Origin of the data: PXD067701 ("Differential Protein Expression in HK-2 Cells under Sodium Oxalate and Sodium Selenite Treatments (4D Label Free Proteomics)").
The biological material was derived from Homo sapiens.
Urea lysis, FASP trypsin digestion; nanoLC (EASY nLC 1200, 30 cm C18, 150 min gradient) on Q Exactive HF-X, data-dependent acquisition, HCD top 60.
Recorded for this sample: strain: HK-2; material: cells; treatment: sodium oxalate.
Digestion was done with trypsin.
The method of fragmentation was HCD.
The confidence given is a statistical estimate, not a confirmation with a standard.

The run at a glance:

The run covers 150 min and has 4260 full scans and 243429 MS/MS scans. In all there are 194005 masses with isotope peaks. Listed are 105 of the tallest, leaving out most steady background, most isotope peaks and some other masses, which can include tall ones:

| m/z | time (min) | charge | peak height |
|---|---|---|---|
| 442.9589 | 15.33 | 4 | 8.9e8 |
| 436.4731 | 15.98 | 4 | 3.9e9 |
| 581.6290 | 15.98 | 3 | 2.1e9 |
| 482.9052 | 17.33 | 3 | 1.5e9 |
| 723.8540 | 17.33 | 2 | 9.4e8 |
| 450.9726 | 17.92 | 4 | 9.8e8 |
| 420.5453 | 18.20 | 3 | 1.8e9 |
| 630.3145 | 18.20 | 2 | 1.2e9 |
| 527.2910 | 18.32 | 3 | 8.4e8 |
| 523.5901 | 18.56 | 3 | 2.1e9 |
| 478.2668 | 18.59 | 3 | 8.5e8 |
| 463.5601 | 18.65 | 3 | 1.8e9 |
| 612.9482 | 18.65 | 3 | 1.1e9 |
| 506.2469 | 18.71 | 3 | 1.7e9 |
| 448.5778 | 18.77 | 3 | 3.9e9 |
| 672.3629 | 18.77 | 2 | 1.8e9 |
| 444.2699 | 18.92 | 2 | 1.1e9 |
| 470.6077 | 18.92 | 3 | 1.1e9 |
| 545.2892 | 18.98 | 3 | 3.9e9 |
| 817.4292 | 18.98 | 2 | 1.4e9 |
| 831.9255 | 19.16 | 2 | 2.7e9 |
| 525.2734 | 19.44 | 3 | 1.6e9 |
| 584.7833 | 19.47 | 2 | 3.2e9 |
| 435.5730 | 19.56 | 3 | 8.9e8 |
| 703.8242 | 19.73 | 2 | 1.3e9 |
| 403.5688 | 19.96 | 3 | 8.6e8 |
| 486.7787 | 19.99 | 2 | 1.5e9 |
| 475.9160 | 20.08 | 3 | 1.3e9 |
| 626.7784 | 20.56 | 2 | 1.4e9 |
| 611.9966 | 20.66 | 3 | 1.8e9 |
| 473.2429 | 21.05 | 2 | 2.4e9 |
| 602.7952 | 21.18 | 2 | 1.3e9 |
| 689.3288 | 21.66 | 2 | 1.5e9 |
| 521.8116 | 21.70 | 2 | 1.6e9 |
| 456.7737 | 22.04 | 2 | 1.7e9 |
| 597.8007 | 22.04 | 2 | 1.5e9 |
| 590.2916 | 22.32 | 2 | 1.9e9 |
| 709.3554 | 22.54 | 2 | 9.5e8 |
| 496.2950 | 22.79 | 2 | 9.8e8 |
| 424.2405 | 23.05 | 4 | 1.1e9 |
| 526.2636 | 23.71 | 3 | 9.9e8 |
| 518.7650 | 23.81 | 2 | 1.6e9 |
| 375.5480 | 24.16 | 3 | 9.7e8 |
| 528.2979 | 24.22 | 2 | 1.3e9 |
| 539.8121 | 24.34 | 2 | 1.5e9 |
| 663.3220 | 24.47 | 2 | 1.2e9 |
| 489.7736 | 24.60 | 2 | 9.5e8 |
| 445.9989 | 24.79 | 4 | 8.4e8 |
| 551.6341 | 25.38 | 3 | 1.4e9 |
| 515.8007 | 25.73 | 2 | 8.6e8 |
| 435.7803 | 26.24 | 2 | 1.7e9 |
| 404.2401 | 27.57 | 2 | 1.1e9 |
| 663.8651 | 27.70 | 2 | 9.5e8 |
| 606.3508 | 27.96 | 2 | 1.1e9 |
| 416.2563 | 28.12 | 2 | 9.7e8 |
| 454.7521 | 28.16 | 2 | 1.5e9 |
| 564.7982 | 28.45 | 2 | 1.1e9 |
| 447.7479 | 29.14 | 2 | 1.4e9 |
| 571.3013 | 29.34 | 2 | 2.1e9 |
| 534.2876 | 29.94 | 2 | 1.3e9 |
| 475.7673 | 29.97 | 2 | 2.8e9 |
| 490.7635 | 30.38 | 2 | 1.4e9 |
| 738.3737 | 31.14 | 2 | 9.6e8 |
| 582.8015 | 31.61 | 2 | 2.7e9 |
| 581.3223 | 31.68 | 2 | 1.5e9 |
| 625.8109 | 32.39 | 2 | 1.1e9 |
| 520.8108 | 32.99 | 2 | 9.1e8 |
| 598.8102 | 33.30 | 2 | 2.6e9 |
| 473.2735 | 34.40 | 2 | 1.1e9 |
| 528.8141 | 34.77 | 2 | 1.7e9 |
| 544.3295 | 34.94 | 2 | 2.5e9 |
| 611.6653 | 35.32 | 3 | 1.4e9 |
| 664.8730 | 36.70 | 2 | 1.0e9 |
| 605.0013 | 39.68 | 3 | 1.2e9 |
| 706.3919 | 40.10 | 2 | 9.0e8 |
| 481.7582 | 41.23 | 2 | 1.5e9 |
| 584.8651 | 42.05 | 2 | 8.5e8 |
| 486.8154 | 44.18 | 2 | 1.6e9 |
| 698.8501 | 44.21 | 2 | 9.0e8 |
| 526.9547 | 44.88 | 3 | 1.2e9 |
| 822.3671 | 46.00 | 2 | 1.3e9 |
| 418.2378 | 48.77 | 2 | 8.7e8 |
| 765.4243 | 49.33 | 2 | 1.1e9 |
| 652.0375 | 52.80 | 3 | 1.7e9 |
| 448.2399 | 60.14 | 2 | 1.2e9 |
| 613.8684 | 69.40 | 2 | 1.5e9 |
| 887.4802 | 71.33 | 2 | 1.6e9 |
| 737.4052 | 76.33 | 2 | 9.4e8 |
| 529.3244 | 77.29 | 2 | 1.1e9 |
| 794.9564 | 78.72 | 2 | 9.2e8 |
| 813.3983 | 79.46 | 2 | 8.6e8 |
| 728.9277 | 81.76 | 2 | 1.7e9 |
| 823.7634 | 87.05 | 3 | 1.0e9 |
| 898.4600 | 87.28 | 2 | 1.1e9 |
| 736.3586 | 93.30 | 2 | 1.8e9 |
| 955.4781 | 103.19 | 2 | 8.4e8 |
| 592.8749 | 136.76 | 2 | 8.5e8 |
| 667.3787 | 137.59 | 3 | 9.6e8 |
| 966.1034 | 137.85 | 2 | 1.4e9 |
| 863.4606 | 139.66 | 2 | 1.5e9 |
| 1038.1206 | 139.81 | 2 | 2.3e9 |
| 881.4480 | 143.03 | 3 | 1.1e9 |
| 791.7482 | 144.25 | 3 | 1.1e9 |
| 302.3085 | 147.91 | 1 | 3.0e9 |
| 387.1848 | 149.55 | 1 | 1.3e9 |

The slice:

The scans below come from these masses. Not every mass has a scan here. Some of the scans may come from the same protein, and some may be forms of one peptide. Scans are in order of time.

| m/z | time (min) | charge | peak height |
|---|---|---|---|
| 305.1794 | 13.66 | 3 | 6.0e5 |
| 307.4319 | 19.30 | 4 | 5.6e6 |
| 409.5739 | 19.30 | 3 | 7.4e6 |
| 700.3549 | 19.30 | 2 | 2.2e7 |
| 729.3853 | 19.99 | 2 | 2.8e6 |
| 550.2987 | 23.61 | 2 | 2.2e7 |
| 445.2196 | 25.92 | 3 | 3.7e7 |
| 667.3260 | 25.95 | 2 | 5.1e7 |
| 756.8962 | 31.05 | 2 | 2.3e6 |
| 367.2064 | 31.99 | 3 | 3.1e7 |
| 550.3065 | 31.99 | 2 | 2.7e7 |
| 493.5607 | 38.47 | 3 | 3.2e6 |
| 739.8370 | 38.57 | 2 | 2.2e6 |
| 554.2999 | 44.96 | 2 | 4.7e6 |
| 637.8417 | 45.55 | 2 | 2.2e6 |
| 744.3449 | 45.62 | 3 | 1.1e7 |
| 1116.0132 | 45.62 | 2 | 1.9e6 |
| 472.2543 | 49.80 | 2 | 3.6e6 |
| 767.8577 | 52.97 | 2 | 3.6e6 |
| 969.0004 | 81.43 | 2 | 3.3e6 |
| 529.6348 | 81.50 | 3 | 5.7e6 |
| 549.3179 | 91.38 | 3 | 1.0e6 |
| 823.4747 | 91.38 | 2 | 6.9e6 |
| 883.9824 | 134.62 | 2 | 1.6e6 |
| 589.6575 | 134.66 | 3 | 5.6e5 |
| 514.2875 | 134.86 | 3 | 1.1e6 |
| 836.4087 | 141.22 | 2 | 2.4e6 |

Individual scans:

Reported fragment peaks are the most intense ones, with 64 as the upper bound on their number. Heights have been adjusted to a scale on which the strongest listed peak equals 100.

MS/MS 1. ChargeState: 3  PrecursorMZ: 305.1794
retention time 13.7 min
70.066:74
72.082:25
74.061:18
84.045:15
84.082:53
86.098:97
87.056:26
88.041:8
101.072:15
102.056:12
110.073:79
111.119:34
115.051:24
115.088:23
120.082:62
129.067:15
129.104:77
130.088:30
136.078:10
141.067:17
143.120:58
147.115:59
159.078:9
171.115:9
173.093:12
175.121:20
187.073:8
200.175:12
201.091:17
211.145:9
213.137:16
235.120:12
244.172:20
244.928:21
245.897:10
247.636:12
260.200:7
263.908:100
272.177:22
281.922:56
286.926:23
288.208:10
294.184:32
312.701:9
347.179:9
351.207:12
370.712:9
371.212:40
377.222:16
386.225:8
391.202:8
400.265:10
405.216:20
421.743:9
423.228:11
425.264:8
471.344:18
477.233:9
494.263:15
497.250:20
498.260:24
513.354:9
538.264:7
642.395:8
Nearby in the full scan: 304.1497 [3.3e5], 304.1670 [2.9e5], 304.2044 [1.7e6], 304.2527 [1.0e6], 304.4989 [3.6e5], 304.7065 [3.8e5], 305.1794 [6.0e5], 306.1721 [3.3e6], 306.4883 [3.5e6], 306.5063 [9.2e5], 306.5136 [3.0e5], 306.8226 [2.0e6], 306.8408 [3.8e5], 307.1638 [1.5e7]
Ion assignments: 175.121: y1, 272.177: y2, 400.265: y3, 513.354: y4, 642.395: y5, 386.225: y6(2+), 421.743: y7(2+), 312.701: y5-H2O(2+), 377.222: y6-H2O(2+), 115.088: a2, 70.066: imm(P), 84.045: imm(E-H2O), 84.082: imm(K-NH3), 86.098: imm(L/I), 102.056: imm(E)
Candidates:
  AAEELKPR: fairly confident, 90%

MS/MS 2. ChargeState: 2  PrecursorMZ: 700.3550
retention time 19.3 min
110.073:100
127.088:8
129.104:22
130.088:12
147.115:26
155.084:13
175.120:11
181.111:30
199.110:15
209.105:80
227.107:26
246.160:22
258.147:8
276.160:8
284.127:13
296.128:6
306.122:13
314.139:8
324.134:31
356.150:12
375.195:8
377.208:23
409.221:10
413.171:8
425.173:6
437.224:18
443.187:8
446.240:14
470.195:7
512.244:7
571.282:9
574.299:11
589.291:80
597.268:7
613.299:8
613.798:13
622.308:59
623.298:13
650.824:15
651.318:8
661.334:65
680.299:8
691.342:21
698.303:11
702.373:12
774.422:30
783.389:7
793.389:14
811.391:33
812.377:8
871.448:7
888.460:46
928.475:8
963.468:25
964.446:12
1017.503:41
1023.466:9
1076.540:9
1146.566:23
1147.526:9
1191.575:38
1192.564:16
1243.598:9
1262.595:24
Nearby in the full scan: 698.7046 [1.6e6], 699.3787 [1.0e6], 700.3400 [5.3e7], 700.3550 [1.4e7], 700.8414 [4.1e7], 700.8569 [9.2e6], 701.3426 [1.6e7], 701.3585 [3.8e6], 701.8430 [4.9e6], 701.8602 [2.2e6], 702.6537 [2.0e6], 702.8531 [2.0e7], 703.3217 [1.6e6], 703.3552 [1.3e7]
Ion assignments: 175.120: y1, 246.160: y2, 375.195: y3, 446.240: y4, 574.299: y5, 661.334: y6, 774.422: y7, 888.460: y8, 1017.503: y9, 1146.566: y10, 1243.598: y11, 622.308: y11(2+), 650.824: y12(2+), 512.244: b5, 871.448: y8-NH3, 613.299: y11-H2O(2+), 613.798: y11-NH3(2+), 129.104: a2, 691.342: precursor-H2O(2+), 284.127: internal-GPE, 356.150: internal-PEE, 413.171: internal-GPEE, 470.195: internal-PEEN
Candidates:
  VGPEENLSQAEAR: confident, 99%

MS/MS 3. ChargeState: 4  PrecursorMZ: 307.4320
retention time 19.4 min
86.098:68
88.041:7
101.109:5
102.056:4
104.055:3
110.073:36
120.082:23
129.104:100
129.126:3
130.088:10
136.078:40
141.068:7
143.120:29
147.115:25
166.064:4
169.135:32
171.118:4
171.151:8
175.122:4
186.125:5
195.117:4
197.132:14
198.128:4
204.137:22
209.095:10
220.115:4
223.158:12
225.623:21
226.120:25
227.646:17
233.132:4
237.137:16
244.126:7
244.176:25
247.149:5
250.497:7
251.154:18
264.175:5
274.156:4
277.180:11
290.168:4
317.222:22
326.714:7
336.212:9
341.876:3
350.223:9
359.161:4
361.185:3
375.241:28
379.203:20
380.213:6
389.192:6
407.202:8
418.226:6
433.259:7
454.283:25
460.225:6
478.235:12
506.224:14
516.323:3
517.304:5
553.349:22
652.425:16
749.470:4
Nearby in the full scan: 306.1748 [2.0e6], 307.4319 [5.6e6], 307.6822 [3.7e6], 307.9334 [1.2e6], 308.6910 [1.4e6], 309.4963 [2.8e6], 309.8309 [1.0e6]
Ion assignments: 147.115: y1, 204.137: y2, 317.222: y3, 454.283: y4, 227.646: y4(2+), 553.349: y5, 277.180: y5(2+), 652.425: y6, 326.714: y6(2+), 749.470: y7, 375.241: y7(2+), 250.497: y7(3+), 478.235: b4, 129.104: y1-H2O, 130.088: y1-NH3, 186.125: y2-H2O, 460.225: b4-H2O, 169.135: internal-PV-CO, 197.132: internal-PV, 223.158: internal-HI-CO, 237.137: internal-VH, 251.154: internal-HI, 350.223: internal-VHI, 433.259: internal-PVVH, 86.098: imm(L/I), 88.041: imm(D), 101.109: imm(K), 110.073: imm(H), 136.078: imm(Y)
Candidates:
  ADKYPVVHIGK: confident, 99%

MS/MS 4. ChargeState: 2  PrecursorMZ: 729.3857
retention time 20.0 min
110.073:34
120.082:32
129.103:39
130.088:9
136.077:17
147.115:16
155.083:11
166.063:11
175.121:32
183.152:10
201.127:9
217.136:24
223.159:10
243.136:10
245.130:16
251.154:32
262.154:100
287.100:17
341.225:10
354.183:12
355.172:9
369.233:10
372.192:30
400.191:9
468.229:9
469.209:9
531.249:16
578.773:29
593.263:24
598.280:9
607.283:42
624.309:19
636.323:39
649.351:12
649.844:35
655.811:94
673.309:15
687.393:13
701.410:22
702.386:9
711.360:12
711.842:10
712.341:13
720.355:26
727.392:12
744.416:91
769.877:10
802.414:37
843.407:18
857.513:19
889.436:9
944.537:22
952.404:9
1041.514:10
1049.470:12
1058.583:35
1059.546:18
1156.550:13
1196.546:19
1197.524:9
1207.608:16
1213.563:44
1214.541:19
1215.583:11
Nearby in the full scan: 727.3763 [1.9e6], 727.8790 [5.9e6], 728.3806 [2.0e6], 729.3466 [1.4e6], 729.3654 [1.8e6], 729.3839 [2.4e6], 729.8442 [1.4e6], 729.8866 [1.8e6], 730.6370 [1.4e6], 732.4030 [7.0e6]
Ion assignments: 175.121: y1, 687.393: y6, 744.416: y7, 857.513: y8, 944.537: y9, 1058.583: y10, 287.100: b4, 400.191: b5, 727.392: y7-NH3, 372.192: a5
Candidates:
  GGDGINSIGGGQK[Carbamyl]VR: tentative, 40%

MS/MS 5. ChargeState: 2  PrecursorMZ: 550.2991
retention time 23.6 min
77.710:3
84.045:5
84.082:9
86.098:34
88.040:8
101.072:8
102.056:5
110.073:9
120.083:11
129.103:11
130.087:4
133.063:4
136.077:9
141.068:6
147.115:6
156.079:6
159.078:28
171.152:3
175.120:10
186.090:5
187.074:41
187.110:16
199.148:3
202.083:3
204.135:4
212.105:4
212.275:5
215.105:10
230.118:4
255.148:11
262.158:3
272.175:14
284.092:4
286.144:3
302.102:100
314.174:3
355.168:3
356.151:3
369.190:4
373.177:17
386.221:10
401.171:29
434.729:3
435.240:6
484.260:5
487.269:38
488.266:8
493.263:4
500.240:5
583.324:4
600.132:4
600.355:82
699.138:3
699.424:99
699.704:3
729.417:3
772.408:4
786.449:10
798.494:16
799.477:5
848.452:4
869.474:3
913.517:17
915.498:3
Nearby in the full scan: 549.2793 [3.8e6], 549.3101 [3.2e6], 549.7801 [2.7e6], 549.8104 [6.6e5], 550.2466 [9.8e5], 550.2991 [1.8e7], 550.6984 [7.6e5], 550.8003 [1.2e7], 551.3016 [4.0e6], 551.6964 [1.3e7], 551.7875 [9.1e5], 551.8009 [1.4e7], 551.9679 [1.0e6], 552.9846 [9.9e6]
Ion assignments: 175.120: y1, 272.175: y2, 386.221: y3, 487.269: y4, 600.355: y5, 699.424: y6, 798.494: y7, 913.517: y8, 187.074: b2, 302.102: b3, 401.171: b4, 500.240: b5, 255.148: y2-NH3, 369.190: y3-NH3, 583.324: y5-NH3, 284.092: b3-H2O, 88.040: a1, 159.078: a2, 373.177: a4, 171.152: internal-VV-CO, 187.110: internal-DV-CO, 199.148: internal-VV, 212.105: internal-NP, 215.105: internal-DV, 286.144: internal-ADV, 314.174: internal-DVV, 86.098: imm(L/I)
Candidates:
  DADVVLTNPR: confident, 99%

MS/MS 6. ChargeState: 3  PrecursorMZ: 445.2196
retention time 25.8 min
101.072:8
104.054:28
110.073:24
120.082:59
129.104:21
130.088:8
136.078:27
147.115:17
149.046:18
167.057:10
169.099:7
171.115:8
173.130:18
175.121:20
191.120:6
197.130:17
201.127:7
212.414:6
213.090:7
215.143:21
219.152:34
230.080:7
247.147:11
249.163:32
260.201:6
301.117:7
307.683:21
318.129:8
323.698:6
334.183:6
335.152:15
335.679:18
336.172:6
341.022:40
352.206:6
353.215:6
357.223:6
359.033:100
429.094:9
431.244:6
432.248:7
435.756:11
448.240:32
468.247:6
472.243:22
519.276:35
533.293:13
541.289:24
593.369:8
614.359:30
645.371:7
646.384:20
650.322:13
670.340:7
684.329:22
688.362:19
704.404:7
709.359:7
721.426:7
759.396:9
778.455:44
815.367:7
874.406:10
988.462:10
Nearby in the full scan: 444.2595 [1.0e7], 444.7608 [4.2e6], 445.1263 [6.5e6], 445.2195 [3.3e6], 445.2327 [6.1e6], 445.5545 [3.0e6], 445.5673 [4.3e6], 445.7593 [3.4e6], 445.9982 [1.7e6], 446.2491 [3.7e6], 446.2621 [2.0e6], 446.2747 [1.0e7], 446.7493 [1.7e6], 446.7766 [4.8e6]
Ion assignments: 175.121: y1, 335.152: y2, 448.240: y3, 519.276: y4, 650.322: y5, 357.223: b3, 472.243: b4, 684.329: b6, 815.367: b7, 318.129: y2-NH3, 104.054: imm(M)
Candidates:
  DKLDPDMALC[Carbamidomethyl]R: confident, 99%

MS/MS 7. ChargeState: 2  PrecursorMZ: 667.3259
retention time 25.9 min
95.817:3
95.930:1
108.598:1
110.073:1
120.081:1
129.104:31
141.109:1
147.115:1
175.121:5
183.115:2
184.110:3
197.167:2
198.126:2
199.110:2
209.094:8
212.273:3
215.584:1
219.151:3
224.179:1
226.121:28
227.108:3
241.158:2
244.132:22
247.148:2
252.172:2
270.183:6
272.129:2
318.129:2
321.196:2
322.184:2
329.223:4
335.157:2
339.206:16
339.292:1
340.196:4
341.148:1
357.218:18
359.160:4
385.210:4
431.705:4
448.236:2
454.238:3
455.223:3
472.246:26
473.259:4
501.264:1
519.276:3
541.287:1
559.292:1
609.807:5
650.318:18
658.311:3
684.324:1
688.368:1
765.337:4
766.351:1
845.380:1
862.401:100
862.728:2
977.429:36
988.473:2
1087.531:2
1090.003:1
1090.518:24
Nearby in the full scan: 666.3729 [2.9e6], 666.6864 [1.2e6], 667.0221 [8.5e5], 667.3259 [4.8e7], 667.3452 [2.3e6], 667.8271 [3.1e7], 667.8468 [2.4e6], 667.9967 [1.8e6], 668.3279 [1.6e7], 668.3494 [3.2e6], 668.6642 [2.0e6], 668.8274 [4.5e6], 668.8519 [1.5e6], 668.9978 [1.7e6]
Same neutral mass as scan 6, in a different charge state and at about the same time. Shared peaks include that scan's b3, b4, b6, y1, y2, y3, y4 and y5.
Ion assignments: 175.121: y1, 335.157: y2, 448.236: y3, 519.276: y4, 650.318: y5, 765.337: y6, 862.401: y7, 431.705: y7(2+), 977.429: y8, 1090.518: y9, 609.807: y10(2+), 244.132: b2, 357.218: b3, 472.246: b4, 684.324: b6, 318.129: y2-NH3, 501.264: y4-H2O, 845.380: y7-NH3, 226.121: b2-H2O, 227.108: b2-NH3, 339.206: b3-H2O, 454.238: b4-H2O, 455.223: b4-NH3, 329.223: a3, 658.311: precursor-H2O(2+)
Candidates:
  DKLDPDMALC[Carbamidomethyl]R: confident, 99%

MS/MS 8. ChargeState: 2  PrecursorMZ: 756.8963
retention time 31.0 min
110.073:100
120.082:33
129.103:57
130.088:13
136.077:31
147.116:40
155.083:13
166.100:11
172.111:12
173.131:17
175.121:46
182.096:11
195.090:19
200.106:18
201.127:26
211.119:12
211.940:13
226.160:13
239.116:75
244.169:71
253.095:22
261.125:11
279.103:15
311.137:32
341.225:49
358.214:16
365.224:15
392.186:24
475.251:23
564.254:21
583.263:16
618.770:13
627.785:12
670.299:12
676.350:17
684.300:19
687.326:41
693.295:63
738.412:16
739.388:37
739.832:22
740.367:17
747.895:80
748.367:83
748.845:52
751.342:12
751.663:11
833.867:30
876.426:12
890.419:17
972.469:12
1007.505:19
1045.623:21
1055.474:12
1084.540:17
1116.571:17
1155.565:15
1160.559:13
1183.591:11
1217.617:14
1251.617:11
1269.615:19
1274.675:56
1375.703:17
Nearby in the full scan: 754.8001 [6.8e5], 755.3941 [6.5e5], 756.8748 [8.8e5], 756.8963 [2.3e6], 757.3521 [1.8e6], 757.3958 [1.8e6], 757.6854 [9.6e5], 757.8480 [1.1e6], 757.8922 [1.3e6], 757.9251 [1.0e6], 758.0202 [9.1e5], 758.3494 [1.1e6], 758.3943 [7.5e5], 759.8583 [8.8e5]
Ion assignments: 147.116: y1, 244.169: y2, 358.214: y3, 1007.505: y8, 1217.617: y10, 1274.675: y11, 1375.703: y12, 239.116: b2, 1155.565: b10, 1269.615: b11, 129.103: y1-H2O, 130.088: y1-NH3, 1251.617: b11-H2O, 211.119: a2, 747.895: precursor-H2O(2+), 748.367: precursor-NH3(2+), 110.073: imm(H), 120.082: imm(F)
Candidates:
  HTGPITC[Carbamidomethyl]LQFNPK: confident, 99%

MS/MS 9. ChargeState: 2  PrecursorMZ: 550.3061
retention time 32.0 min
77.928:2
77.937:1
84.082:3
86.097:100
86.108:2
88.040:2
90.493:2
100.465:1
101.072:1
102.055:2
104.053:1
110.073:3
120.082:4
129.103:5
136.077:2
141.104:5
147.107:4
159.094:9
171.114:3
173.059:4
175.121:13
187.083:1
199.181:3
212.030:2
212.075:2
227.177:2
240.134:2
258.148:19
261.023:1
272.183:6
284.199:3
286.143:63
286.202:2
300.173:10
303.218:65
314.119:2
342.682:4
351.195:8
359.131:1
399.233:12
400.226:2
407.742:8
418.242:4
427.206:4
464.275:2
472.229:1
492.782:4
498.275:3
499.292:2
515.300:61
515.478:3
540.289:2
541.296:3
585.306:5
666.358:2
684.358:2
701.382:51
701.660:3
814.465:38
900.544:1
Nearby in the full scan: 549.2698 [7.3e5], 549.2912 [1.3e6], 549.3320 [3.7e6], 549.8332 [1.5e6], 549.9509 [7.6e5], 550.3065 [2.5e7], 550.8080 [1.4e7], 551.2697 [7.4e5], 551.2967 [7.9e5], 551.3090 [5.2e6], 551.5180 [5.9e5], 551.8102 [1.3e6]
Ion assignments: 175.121: y1, 303.218: y2, 418.242: y3, 515.300: y4, 258.148: y4(2+), 701.382: y5, 351.195: y5(2+), 814.465: y6, 407.742: y6(2+), 464.275: y7(2+), 492.782: y8(2+), 173.059: b2, 286.143: b3, 399.233: b4, 585.306: b5, 400.226: y3-H2O, 498.275: y4-NH3, 684.358: y5-NH3, 342.682: y5-NH3(2+), 88.040: a1, 541.296: precursor-H2O(2+), 171.114: internal-GI, 199.181: internal-IL-CO, 227.177: internal-IL, 284.199: internal-GIL, 300.173: internal-LW, 84.082: imm(K-NH3), 86.097: imm(L/I), 159.094: imm(W)
Candidates:
  DGILWPDKR: confident, 99%

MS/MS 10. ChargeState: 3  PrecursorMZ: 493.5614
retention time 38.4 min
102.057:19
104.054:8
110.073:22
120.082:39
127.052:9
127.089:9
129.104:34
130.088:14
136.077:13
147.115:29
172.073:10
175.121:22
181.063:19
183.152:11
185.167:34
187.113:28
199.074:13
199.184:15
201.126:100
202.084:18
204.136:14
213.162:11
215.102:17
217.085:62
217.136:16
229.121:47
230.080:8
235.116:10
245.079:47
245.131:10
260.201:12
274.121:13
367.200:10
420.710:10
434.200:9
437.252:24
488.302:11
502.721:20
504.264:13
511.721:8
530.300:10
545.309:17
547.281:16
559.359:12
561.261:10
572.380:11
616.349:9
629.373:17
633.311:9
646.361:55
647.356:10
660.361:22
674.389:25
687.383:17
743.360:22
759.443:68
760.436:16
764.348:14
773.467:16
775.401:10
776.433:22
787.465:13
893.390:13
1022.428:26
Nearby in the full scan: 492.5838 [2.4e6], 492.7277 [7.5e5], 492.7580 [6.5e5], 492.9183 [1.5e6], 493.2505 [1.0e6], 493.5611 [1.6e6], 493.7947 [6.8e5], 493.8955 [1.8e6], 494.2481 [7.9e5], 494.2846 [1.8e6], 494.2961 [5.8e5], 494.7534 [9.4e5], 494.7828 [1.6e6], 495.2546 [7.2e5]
Ion assignments: 147.115: y1, 204.136: y2, 367.200: y3, 504.264: y4, 633.311: y5, 764.348: y6, 893.390: y7, 1022.428: y8, 511.721: y8(2+), 561.261: y9(2+), 245.079: b2, 129.104: y1-H2O, 130.088: y1-NH3, 187.113: y2-NH3, 502.721: y8-H2O(2+), 217.085: a2, 102.057: imm(E), 104.054: imm(M), 110.073: imm(H), 136.077: imm(Y)
Candidates:
  DELVEEMEHYGK: confident, 99%

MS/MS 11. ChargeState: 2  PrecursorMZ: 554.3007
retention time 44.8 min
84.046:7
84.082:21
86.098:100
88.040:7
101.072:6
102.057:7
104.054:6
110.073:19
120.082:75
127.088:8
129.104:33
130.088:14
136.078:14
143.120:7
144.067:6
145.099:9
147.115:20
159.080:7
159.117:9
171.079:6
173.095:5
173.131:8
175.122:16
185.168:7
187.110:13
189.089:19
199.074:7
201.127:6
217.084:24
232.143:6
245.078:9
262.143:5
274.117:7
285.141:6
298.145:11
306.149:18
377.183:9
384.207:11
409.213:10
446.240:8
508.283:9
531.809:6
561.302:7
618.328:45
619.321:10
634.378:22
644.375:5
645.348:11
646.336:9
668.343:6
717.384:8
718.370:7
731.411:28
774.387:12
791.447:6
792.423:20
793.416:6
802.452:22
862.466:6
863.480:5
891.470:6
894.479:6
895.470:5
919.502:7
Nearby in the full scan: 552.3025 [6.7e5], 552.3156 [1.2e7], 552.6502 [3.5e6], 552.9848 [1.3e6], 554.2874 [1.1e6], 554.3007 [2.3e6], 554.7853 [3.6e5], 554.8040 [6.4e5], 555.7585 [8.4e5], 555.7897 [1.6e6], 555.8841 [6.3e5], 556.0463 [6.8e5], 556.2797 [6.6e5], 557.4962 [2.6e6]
Ion assignments: 175.122: y1, 232.143: y2, 561.302: y5, 618.328: y6, 731.411: y7, 802.452: y8, 159.080: b2, 306.149: b3, 377.183: b4, 84.046: imm(E-H2O), 86.098: imm(L/I), 102.057: imm(E), 120.082: imm(F)
Candidates:
  TGFALGSIEGR: confident, 99%

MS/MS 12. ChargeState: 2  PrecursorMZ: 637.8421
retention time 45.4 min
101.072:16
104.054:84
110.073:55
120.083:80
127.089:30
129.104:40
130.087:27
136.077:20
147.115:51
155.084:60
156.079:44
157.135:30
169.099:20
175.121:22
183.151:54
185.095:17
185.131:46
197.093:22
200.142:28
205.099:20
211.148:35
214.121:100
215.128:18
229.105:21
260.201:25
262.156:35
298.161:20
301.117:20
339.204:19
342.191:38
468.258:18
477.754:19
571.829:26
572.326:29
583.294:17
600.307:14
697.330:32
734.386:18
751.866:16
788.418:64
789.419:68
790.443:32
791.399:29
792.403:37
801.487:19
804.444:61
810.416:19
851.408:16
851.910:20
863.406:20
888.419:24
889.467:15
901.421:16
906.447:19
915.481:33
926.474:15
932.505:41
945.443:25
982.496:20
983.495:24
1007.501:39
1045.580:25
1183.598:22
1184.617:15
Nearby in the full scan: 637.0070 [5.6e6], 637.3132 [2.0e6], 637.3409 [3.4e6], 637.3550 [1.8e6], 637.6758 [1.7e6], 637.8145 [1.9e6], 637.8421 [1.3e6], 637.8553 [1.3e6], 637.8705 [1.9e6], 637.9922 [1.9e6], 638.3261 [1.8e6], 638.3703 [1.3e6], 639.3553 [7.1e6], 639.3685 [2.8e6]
Ion assignments: 147.115: y1, 906.447: y7, 1007.501: y8, 155.084: b2, 130.087: y1-NH3, 600.307: y10-H2O(2+), 127.089: a2, 101.072: imm(Q), 120.083: imm(F)
Candidates:
  GPITC[Carbamidomethyl]LQFNPK: tentative, 55%

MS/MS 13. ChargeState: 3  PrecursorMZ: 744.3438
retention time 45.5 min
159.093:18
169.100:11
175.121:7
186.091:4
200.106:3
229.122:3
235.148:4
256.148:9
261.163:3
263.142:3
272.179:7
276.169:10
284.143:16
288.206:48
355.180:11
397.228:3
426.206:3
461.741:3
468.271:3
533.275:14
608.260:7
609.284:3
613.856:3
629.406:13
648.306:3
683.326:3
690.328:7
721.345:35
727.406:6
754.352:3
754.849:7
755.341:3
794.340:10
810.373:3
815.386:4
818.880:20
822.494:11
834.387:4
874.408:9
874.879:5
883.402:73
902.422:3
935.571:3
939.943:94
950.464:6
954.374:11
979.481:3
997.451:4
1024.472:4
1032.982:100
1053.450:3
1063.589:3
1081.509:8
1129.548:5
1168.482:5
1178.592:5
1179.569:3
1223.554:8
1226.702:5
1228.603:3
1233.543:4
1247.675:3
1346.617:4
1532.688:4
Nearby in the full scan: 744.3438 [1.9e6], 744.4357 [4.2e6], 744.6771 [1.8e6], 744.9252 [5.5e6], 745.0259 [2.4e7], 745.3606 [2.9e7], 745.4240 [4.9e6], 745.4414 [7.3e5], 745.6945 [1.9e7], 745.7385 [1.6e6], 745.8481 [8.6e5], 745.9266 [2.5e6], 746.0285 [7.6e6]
Ion assignments: 608.260: y6, 794.340: y7, 954.374: y8, 1053.450: y9, 1168.482: y10, 200.106: b2, 950.464: b9, 159.093: imm(W)
Candidates:
  AQQMHTGPVLDVC[Carbamidomethyl]WSDDGSK: fairly confident, 90%

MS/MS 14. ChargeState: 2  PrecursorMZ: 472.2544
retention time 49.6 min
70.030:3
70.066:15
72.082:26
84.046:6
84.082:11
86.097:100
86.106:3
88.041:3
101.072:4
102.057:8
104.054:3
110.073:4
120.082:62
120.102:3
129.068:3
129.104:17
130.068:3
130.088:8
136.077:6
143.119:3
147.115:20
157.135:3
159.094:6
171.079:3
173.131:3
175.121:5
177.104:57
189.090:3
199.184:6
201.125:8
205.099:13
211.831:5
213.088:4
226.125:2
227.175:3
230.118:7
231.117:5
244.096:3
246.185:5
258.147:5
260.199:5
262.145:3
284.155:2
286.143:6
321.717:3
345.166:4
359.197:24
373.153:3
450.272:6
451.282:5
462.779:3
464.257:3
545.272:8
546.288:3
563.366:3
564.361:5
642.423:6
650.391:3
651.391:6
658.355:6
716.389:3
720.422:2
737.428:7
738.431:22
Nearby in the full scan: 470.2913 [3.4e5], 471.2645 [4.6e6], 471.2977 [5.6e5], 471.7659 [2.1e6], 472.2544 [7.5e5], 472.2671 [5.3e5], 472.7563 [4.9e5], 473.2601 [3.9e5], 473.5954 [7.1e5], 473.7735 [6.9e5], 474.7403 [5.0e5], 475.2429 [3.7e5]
Relative to scan 9, the neutral mass is about 156.10 Da lighter. Shared peaks include scan 9's b3. Shifted by that mass: that scan's y2 to 147.115 (y1 here), y3 to 262.145 (y2 here), y4 to 359.197 (y3 here), y5 to 545.272 (y4 here), y6 to 658.355 (y5 here).
Ion assignments: 147.115: y1, 262.145: y2, 359.197: y3, 545.272: y4, 658.355: y5, 286.143: b3, 129.104: y1-H2O, 130.088: y1-NH3, 88.041: a1, 258.147: a3, 70.066: imm(P), 84.082: imm(K-NH3), 86.097: imm(L/I), 159.094: imm(W)
Candidates:
  DGILWPDK: confident, 98%

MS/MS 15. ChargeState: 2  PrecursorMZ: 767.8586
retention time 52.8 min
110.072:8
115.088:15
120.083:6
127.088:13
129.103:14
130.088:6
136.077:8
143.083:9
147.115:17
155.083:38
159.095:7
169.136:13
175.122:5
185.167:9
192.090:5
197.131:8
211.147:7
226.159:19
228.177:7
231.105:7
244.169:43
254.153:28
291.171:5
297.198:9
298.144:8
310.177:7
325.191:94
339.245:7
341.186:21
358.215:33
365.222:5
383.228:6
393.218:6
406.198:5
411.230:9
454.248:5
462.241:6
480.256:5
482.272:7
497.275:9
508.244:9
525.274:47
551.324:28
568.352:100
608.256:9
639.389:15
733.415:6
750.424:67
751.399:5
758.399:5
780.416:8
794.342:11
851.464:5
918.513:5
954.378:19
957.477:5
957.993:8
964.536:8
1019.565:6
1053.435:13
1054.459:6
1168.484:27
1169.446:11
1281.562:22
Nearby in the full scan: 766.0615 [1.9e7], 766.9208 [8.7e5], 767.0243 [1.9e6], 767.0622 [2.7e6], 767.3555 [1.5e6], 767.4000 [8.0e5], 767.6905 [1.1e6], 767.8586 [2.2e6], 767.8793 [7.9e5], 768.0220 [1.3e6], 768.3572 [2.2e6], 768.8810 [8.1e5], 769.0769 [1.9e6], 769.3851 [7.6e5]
Compared with scan 13, this peptide measures about 696.31 Da lighter. Recurring here: scan 13's y6, y7, y8, y9 and y10. Moved by the same mass: scan 13's b9 to 254.153 (b3 here).
Ion assignments: 147.115: y1, 291.171: y3, 406.198: y4, 608.256: y6, 794.342: y7, 954.378: y8, 1053.435: y9, 1168.484: y10, 1281.562: y11, 155.083: b2, 254.153: b3, 482.272: b5, 129.103: y1-H2O, 130.088: y1-NH3, 127.088: a2, 226.159: a3, 159.095: imm(W)
Candidates:
  GPVLDVC[Carbamidomethyl]WSDDGSK: confident, 99%

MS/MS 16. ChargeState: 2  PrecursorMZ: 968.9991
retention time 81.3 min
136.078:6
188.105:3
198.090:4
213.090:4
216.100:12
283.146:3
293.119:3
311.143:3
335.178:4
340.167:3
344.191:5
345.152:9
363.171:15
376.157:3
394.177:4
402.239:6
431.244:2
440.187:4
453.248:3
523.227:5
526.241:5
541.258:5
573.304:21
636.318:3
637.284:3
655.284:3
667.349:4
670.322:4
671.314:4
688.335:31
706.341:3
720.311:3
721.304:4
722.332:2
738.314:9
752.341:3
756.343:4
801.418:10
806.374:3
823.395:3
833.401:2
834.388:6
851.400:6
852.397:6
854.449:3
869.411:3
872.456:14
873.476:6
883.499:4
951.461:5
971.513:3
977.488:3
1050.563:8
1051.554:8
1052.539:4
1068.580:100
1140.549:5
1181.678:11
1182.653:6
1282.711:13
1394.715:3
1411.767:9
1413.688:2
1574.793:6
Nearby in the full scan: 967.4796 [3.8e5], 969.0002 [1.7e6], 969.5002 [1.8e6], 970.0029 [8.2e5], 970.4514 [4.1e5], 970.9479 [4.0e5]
Ion assignments: 402.239: y4, 573.304: y6, 688.335: y7, 801.418: y8, 872.456: y9, 1068.580: y11, 1282.711: y13, 1411.767: y14, 216.100: b2, 363.171: b3, 526.241: b4, 655.284: b5, 869.411: b7, 670.322: y7-H2O, 854.449: y9-H2O, 1050.563: y11-H2O, 1051.554: y11-NH3, 198.090: b2-H2O, 738.314: b6-H2O, 851.400: b7-H2O, 188.105: a2, 335.178: a3, 283.146: internal-FY-CO, 311.143: internal-FY, 440.187: internal-FYE, 136.078: imm(Y), 852.397: b7-H2O M+1
Candidates:
  NTFYETLPVAIN[Deamidated]GNGPTK: fairly confident, 95%

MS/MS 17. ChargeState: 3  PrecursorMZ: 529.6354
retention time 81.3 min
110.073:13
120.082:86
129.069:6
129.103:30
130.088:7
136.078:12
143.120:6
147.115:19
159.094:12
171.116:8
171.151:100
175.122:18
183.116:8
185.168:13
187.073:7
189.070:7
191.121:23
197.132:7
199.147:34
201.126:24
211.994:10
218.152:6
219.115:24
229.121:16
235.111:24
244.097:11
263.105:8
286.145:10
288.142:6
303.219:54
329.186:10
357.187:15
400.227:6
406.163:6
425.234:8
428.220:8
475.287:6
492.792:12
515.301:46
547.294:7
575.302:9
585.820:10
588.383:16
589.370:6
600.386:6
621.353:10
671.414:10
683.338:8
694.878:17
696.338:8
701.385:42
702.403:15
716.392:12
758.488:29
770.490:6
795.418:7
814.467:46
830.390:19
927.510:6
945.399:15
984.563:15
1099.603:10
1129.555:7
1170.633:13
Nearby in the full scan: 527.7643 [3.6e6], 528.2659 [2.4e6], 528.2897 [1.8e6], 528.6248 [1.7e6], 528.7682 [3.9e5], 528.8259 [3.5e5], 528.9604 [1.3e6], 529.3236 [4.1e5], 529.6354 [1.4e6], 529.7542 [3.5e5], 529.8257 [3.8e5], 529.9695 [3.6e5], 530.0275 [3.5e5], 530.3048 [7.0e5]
Compared with scan 9, this peptide measures about 487.29 Da heavier. Shared peaks include scan 9's y1, y2, y4, y5, y6 and y8(2+).
Ion assignments: 175.122: y1, 303.219: y2, 515.301: y4, 701.385: y5, 814.467: y6, 984.563: y8, 492.792: y8(2+), 1099.603: y9, 1170.633: y10, 585.820: y10(2+), 621.353: y11(2+), 694.878: y12(2+), 199.147: b2, 171.151: a2, 143.120: internal-GI-CO, 171.116: internal-GI, 187.073: internal-AD, 191.121: internal-FA-CO, 219.115: internal-FA, 244.097: internal-ADG, 286.145: internal-DGI, 120.082: imm(F), 159.094: imm(W)
Candidates:
  VVFAADGILWPDKR: confident, 99%

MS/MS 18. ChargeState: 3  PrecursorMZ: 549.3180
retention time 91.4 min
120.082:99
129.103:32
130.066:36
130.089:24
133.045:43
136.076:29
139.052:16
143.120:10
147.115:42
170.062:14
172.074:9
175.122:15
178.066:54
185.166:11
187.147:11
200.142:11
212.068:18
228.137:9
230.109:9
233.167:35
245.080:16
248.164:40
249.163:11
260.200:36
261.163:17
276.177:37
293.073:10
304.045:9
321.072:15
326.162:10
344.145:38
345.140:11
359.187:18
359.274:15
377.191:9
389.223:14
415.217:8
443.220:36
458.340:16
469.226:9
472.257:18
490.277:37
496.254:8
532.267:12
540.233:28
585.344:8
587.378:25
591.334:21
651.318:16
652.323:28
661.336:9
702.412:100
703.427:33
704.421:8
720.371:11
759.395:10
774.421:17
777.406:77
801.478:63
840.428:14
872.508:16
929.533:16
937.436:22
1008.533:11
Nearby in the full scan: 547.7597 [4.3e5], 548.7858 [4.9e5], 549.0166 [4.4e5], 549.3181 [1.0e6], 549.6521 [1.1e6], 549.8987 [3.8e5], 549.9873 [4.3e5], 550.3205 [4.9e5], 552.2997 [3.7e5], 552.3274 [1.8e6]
Ion assignments: 147.115: y1, 260.200: y2, 359.274: y3, 458.340: y4, 587.378: y5, 702.412: y6, 801.478: y7, 872.508: y8, 929.533: y9, 261.163: b2, 389.223: b3, 490.277: b4, 774.421: b7, 129.103: y1-H2O, 130.089: y1-NH3, 472.257: b4-H2O, 585.344: b5-H2O, 233.167: a2, 228.137: internal-GAV, 443.220: internal-VDEV, 120.082: imm(F)
Candidates:
  IFQTLNGAVDEVVLK: confident, 99%

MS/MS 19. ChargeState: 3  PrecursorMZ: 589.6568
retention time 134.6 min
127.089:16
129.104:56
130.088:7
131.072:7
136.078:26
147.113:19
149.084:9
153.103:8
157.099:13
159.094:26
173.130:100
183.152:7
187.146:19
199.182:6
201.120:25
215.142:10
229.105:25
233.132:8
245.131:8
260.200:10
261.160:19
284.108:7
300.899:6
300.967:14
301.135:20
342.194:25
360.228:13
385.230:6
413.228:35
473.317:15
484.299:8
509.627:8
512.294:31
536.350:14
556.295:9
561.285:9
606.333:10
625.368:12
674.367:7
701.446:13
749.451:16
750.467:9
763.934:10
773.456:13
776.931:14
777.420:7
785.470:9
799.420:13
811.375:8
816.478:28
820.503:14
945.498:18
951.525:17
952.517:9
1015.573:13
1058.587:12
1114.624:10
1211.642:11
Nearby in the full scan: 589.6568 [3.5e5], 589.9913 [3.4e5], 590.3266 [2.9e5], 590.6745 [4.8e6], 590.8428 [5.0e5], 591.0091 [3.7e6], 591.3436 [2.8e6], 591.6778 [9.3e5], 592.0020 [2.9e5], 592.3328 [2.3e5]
Ion assignments: 147.113: y1, 260.200: y2, 187.146: y3(2+), 536.350: y4, 820.503: y7, 606.333: y10(2+), 157.099: b2, 556.295: b5, 130.088: y1-NH3, 129.104: a2, 136.078: imm(Y), 159.094: imm(W)
Candidates:
  GVWNVPYMANVYLIK: confident, 99%

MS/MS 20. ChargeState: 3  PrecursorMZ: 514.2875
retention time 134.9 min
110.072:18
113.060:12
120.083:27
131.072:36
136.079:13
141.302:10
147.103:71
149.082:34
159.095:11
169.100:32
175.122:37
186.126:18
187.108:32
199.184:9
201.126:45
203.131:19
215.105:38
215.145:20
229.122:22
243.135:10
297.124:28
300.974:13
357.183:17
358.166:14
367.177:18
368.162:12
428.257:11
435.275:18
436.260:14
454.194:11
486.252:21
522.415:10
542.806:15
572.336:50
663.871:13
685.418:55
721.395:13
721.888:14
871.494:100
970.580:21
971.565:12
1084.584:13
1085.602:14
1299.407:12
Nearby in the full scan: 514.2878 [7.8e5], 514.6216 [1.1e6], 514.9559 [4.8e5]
Ion assignments: 175.122: y1, 435.275: y3, 572.336: y4, 685.418: y5, 871.494: y6, 436.260: y6(2+), 970.580: y7, 1084.584: y8, 542.806: y8(2+), 663.871: y10(2+), 721.395: y11(2+), 215.105: b2, 187.108: a2, 201.126: internal-DL-CO, 229.122: internal-DL, 243.135: internal-LE, 357.183: internal-LEN, 358.166: internal-DLE, 110.072: imm(H), 120.083: imm(F), 159.095: imm(W)
Candidates:
  VDLENVWLHFIR: confident, 99%

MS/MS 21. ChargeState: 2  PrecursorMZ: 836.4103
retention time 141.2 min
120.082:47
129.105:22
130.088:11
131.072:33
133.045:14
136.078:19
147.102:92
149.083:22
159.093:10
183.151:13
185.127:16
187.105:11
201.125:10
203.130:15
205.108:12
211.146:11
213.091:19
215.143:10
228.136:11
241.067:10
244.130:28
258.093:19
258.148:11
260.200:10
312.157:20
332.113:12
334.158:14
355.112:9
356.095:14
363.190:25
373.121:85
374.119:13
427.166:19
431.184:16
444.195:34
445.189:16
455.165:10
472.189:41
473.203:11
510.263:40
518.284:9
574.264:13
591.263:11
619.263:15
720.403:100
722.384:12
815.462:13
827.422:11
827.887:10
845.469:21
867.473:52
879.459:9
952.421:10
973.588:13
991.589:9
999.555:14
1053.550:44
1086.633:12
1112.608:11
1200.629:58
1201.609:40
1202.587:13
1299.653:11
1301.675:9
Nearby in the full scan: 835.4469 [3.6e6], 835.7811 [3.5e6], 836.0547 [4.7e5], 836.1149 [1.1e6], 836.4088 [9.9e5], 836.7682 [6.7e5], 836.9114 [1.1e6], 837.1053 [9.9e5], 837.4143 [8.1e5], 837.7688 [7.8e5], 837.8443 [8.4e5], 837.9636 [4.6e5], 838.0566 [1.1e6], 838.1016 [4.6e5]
Ion assignments: 363.190: y3, 510.263: y4, 720.403: y6, 867.473: y7, 1053.550: y8, 1200.629: y9, 258.093: b2, 373.121: b3, 472.189: b4, 619.263: b5, 952.421: b7, 129.105: y1-H2O, 130.088: y1-NH3, 258.148: y2-H2O, 518.284: y8-H2O(2+), 355.112: b3-H2O, 133.045: a1, 444.195: a4, 591.263: a5, 827.887: precursor-NH3(2+), 183.151: internal-PI-CO, 211.146: internal-PI, 213.091: internal-PD, 312.157: internal-PDV, 334.158: internal-FW, 120.082: imm(F), 159.093: imm(W)
Candidates:
  C[Carbamidomethyl]PDVFWFPIFSEK: confident, 99%

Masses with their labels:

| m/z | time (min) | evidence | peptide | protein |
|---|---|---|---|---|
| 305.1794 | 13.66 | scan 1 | AAEELKPR | RAE1 |
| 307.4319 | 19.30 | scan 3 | ADKYPVVHIGK | PLOD2 |
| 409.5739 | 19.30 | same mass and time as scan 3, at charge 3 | ADKYPVVHIGK | PLOD2 |
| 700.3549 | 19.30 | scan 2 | VGPEENLSQAEAR | PLOD2 |
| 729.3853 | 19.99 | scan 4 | GGDGINSIGGGQK[Carbamyl]VR (only a guess) | PLOD2, if the peptide is right |
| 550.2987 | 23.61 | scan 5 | DADVVLTNPR | PLOD2 |
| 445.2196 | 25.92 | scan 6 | DKLDPDMALC[Carbamidomethyl]R | PLOD2 |
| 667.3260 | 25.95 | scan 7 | DKLDPDMALC[Carbamidomethyl]R | PLOD2 |
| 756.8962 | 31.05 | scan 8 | HTGPITC[Carbamidomethyl]LQFNPK | WDR82 |
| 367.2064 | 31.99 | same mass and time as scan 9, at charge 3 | DGILWPDKR | PLOD2 |
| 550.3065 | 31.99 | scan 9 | DGILWPDKR | PLOD2 |
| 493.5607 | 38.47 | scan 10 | DELVEEMEHYGK | PLOD2 |
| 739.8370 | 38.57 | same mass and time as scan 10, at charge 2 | DELVEEMEHYGK | PLOD2 |
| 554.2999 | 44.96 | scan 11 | TGFALGSIEGR | RAE1 |
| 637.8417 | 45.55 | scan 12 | GPITC[Carbamidomethyl]LQFNPK (uncertain) | WDR82, if the peptide is right |
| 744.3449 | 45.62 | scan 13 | AQQMHTGPVLDVC[Carbamidomethyl]WSDDGSK | RAE1 |
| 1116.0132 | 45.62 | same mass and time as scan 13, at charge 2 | AQQMHTGPVLDVC[Carbamidomethyl]WSDDGSK | RAE1 |
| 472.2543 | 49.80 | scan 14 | DGILWPDK | PLOD2 |
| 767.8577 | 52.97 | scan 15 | GPVLDVC[Carbamidomethyl]WSDDGSK | RAE1 |
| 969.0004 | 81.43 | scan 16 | NTFYETLPVAIN[Deamidated]GNGPTK | PLOD2 |
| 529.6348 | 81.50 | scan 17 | VVFAADGILWPDKR | PLOD2 |
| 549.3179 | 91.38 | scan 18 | IFQTLNGAVDEVVLK | PLOD2 |
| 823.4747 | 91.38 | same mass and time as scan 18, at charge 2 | IFQTLNGAVDEVVLK | PLOD2 |
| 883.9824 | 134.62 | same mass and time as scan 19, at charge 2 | GVWNVPYMANVYLIK | PLOD2 |
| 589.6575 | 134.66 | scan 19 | GVWNVPYMANVYLIK | PLOD2 |
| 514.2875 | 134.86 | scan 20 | VDLENVWLHFIR | PLOD2 |
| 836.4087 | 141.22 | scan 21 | C[Carbamidomethyl]PDVFWFPIFSEK | PLOD2 |

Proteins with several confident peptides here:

- Scans 1, 11, 13 and 15: 4 peptides of mRNA export factor RAE1 (RAE1, P78406). These scans cover residues 81-100, 229-239 and 358-365 of its 368 residues.
- Scans 2, 3, 5, 6, 7, 9, 10, 14, 16, 17, 18, 19, 20 and 21: 13 peptides of Procollagen-lysine,2-oxoglutarate 5-dioxygenase 2 (PLOD2, O00469). These scans cover residues 136-149, 151-161, 218-232, 242-259, 360-372, 392-401, 454-468, 485-495, 562-574, 577-588 and 616-627 of its 737 residues. Scan 4 may belong here too.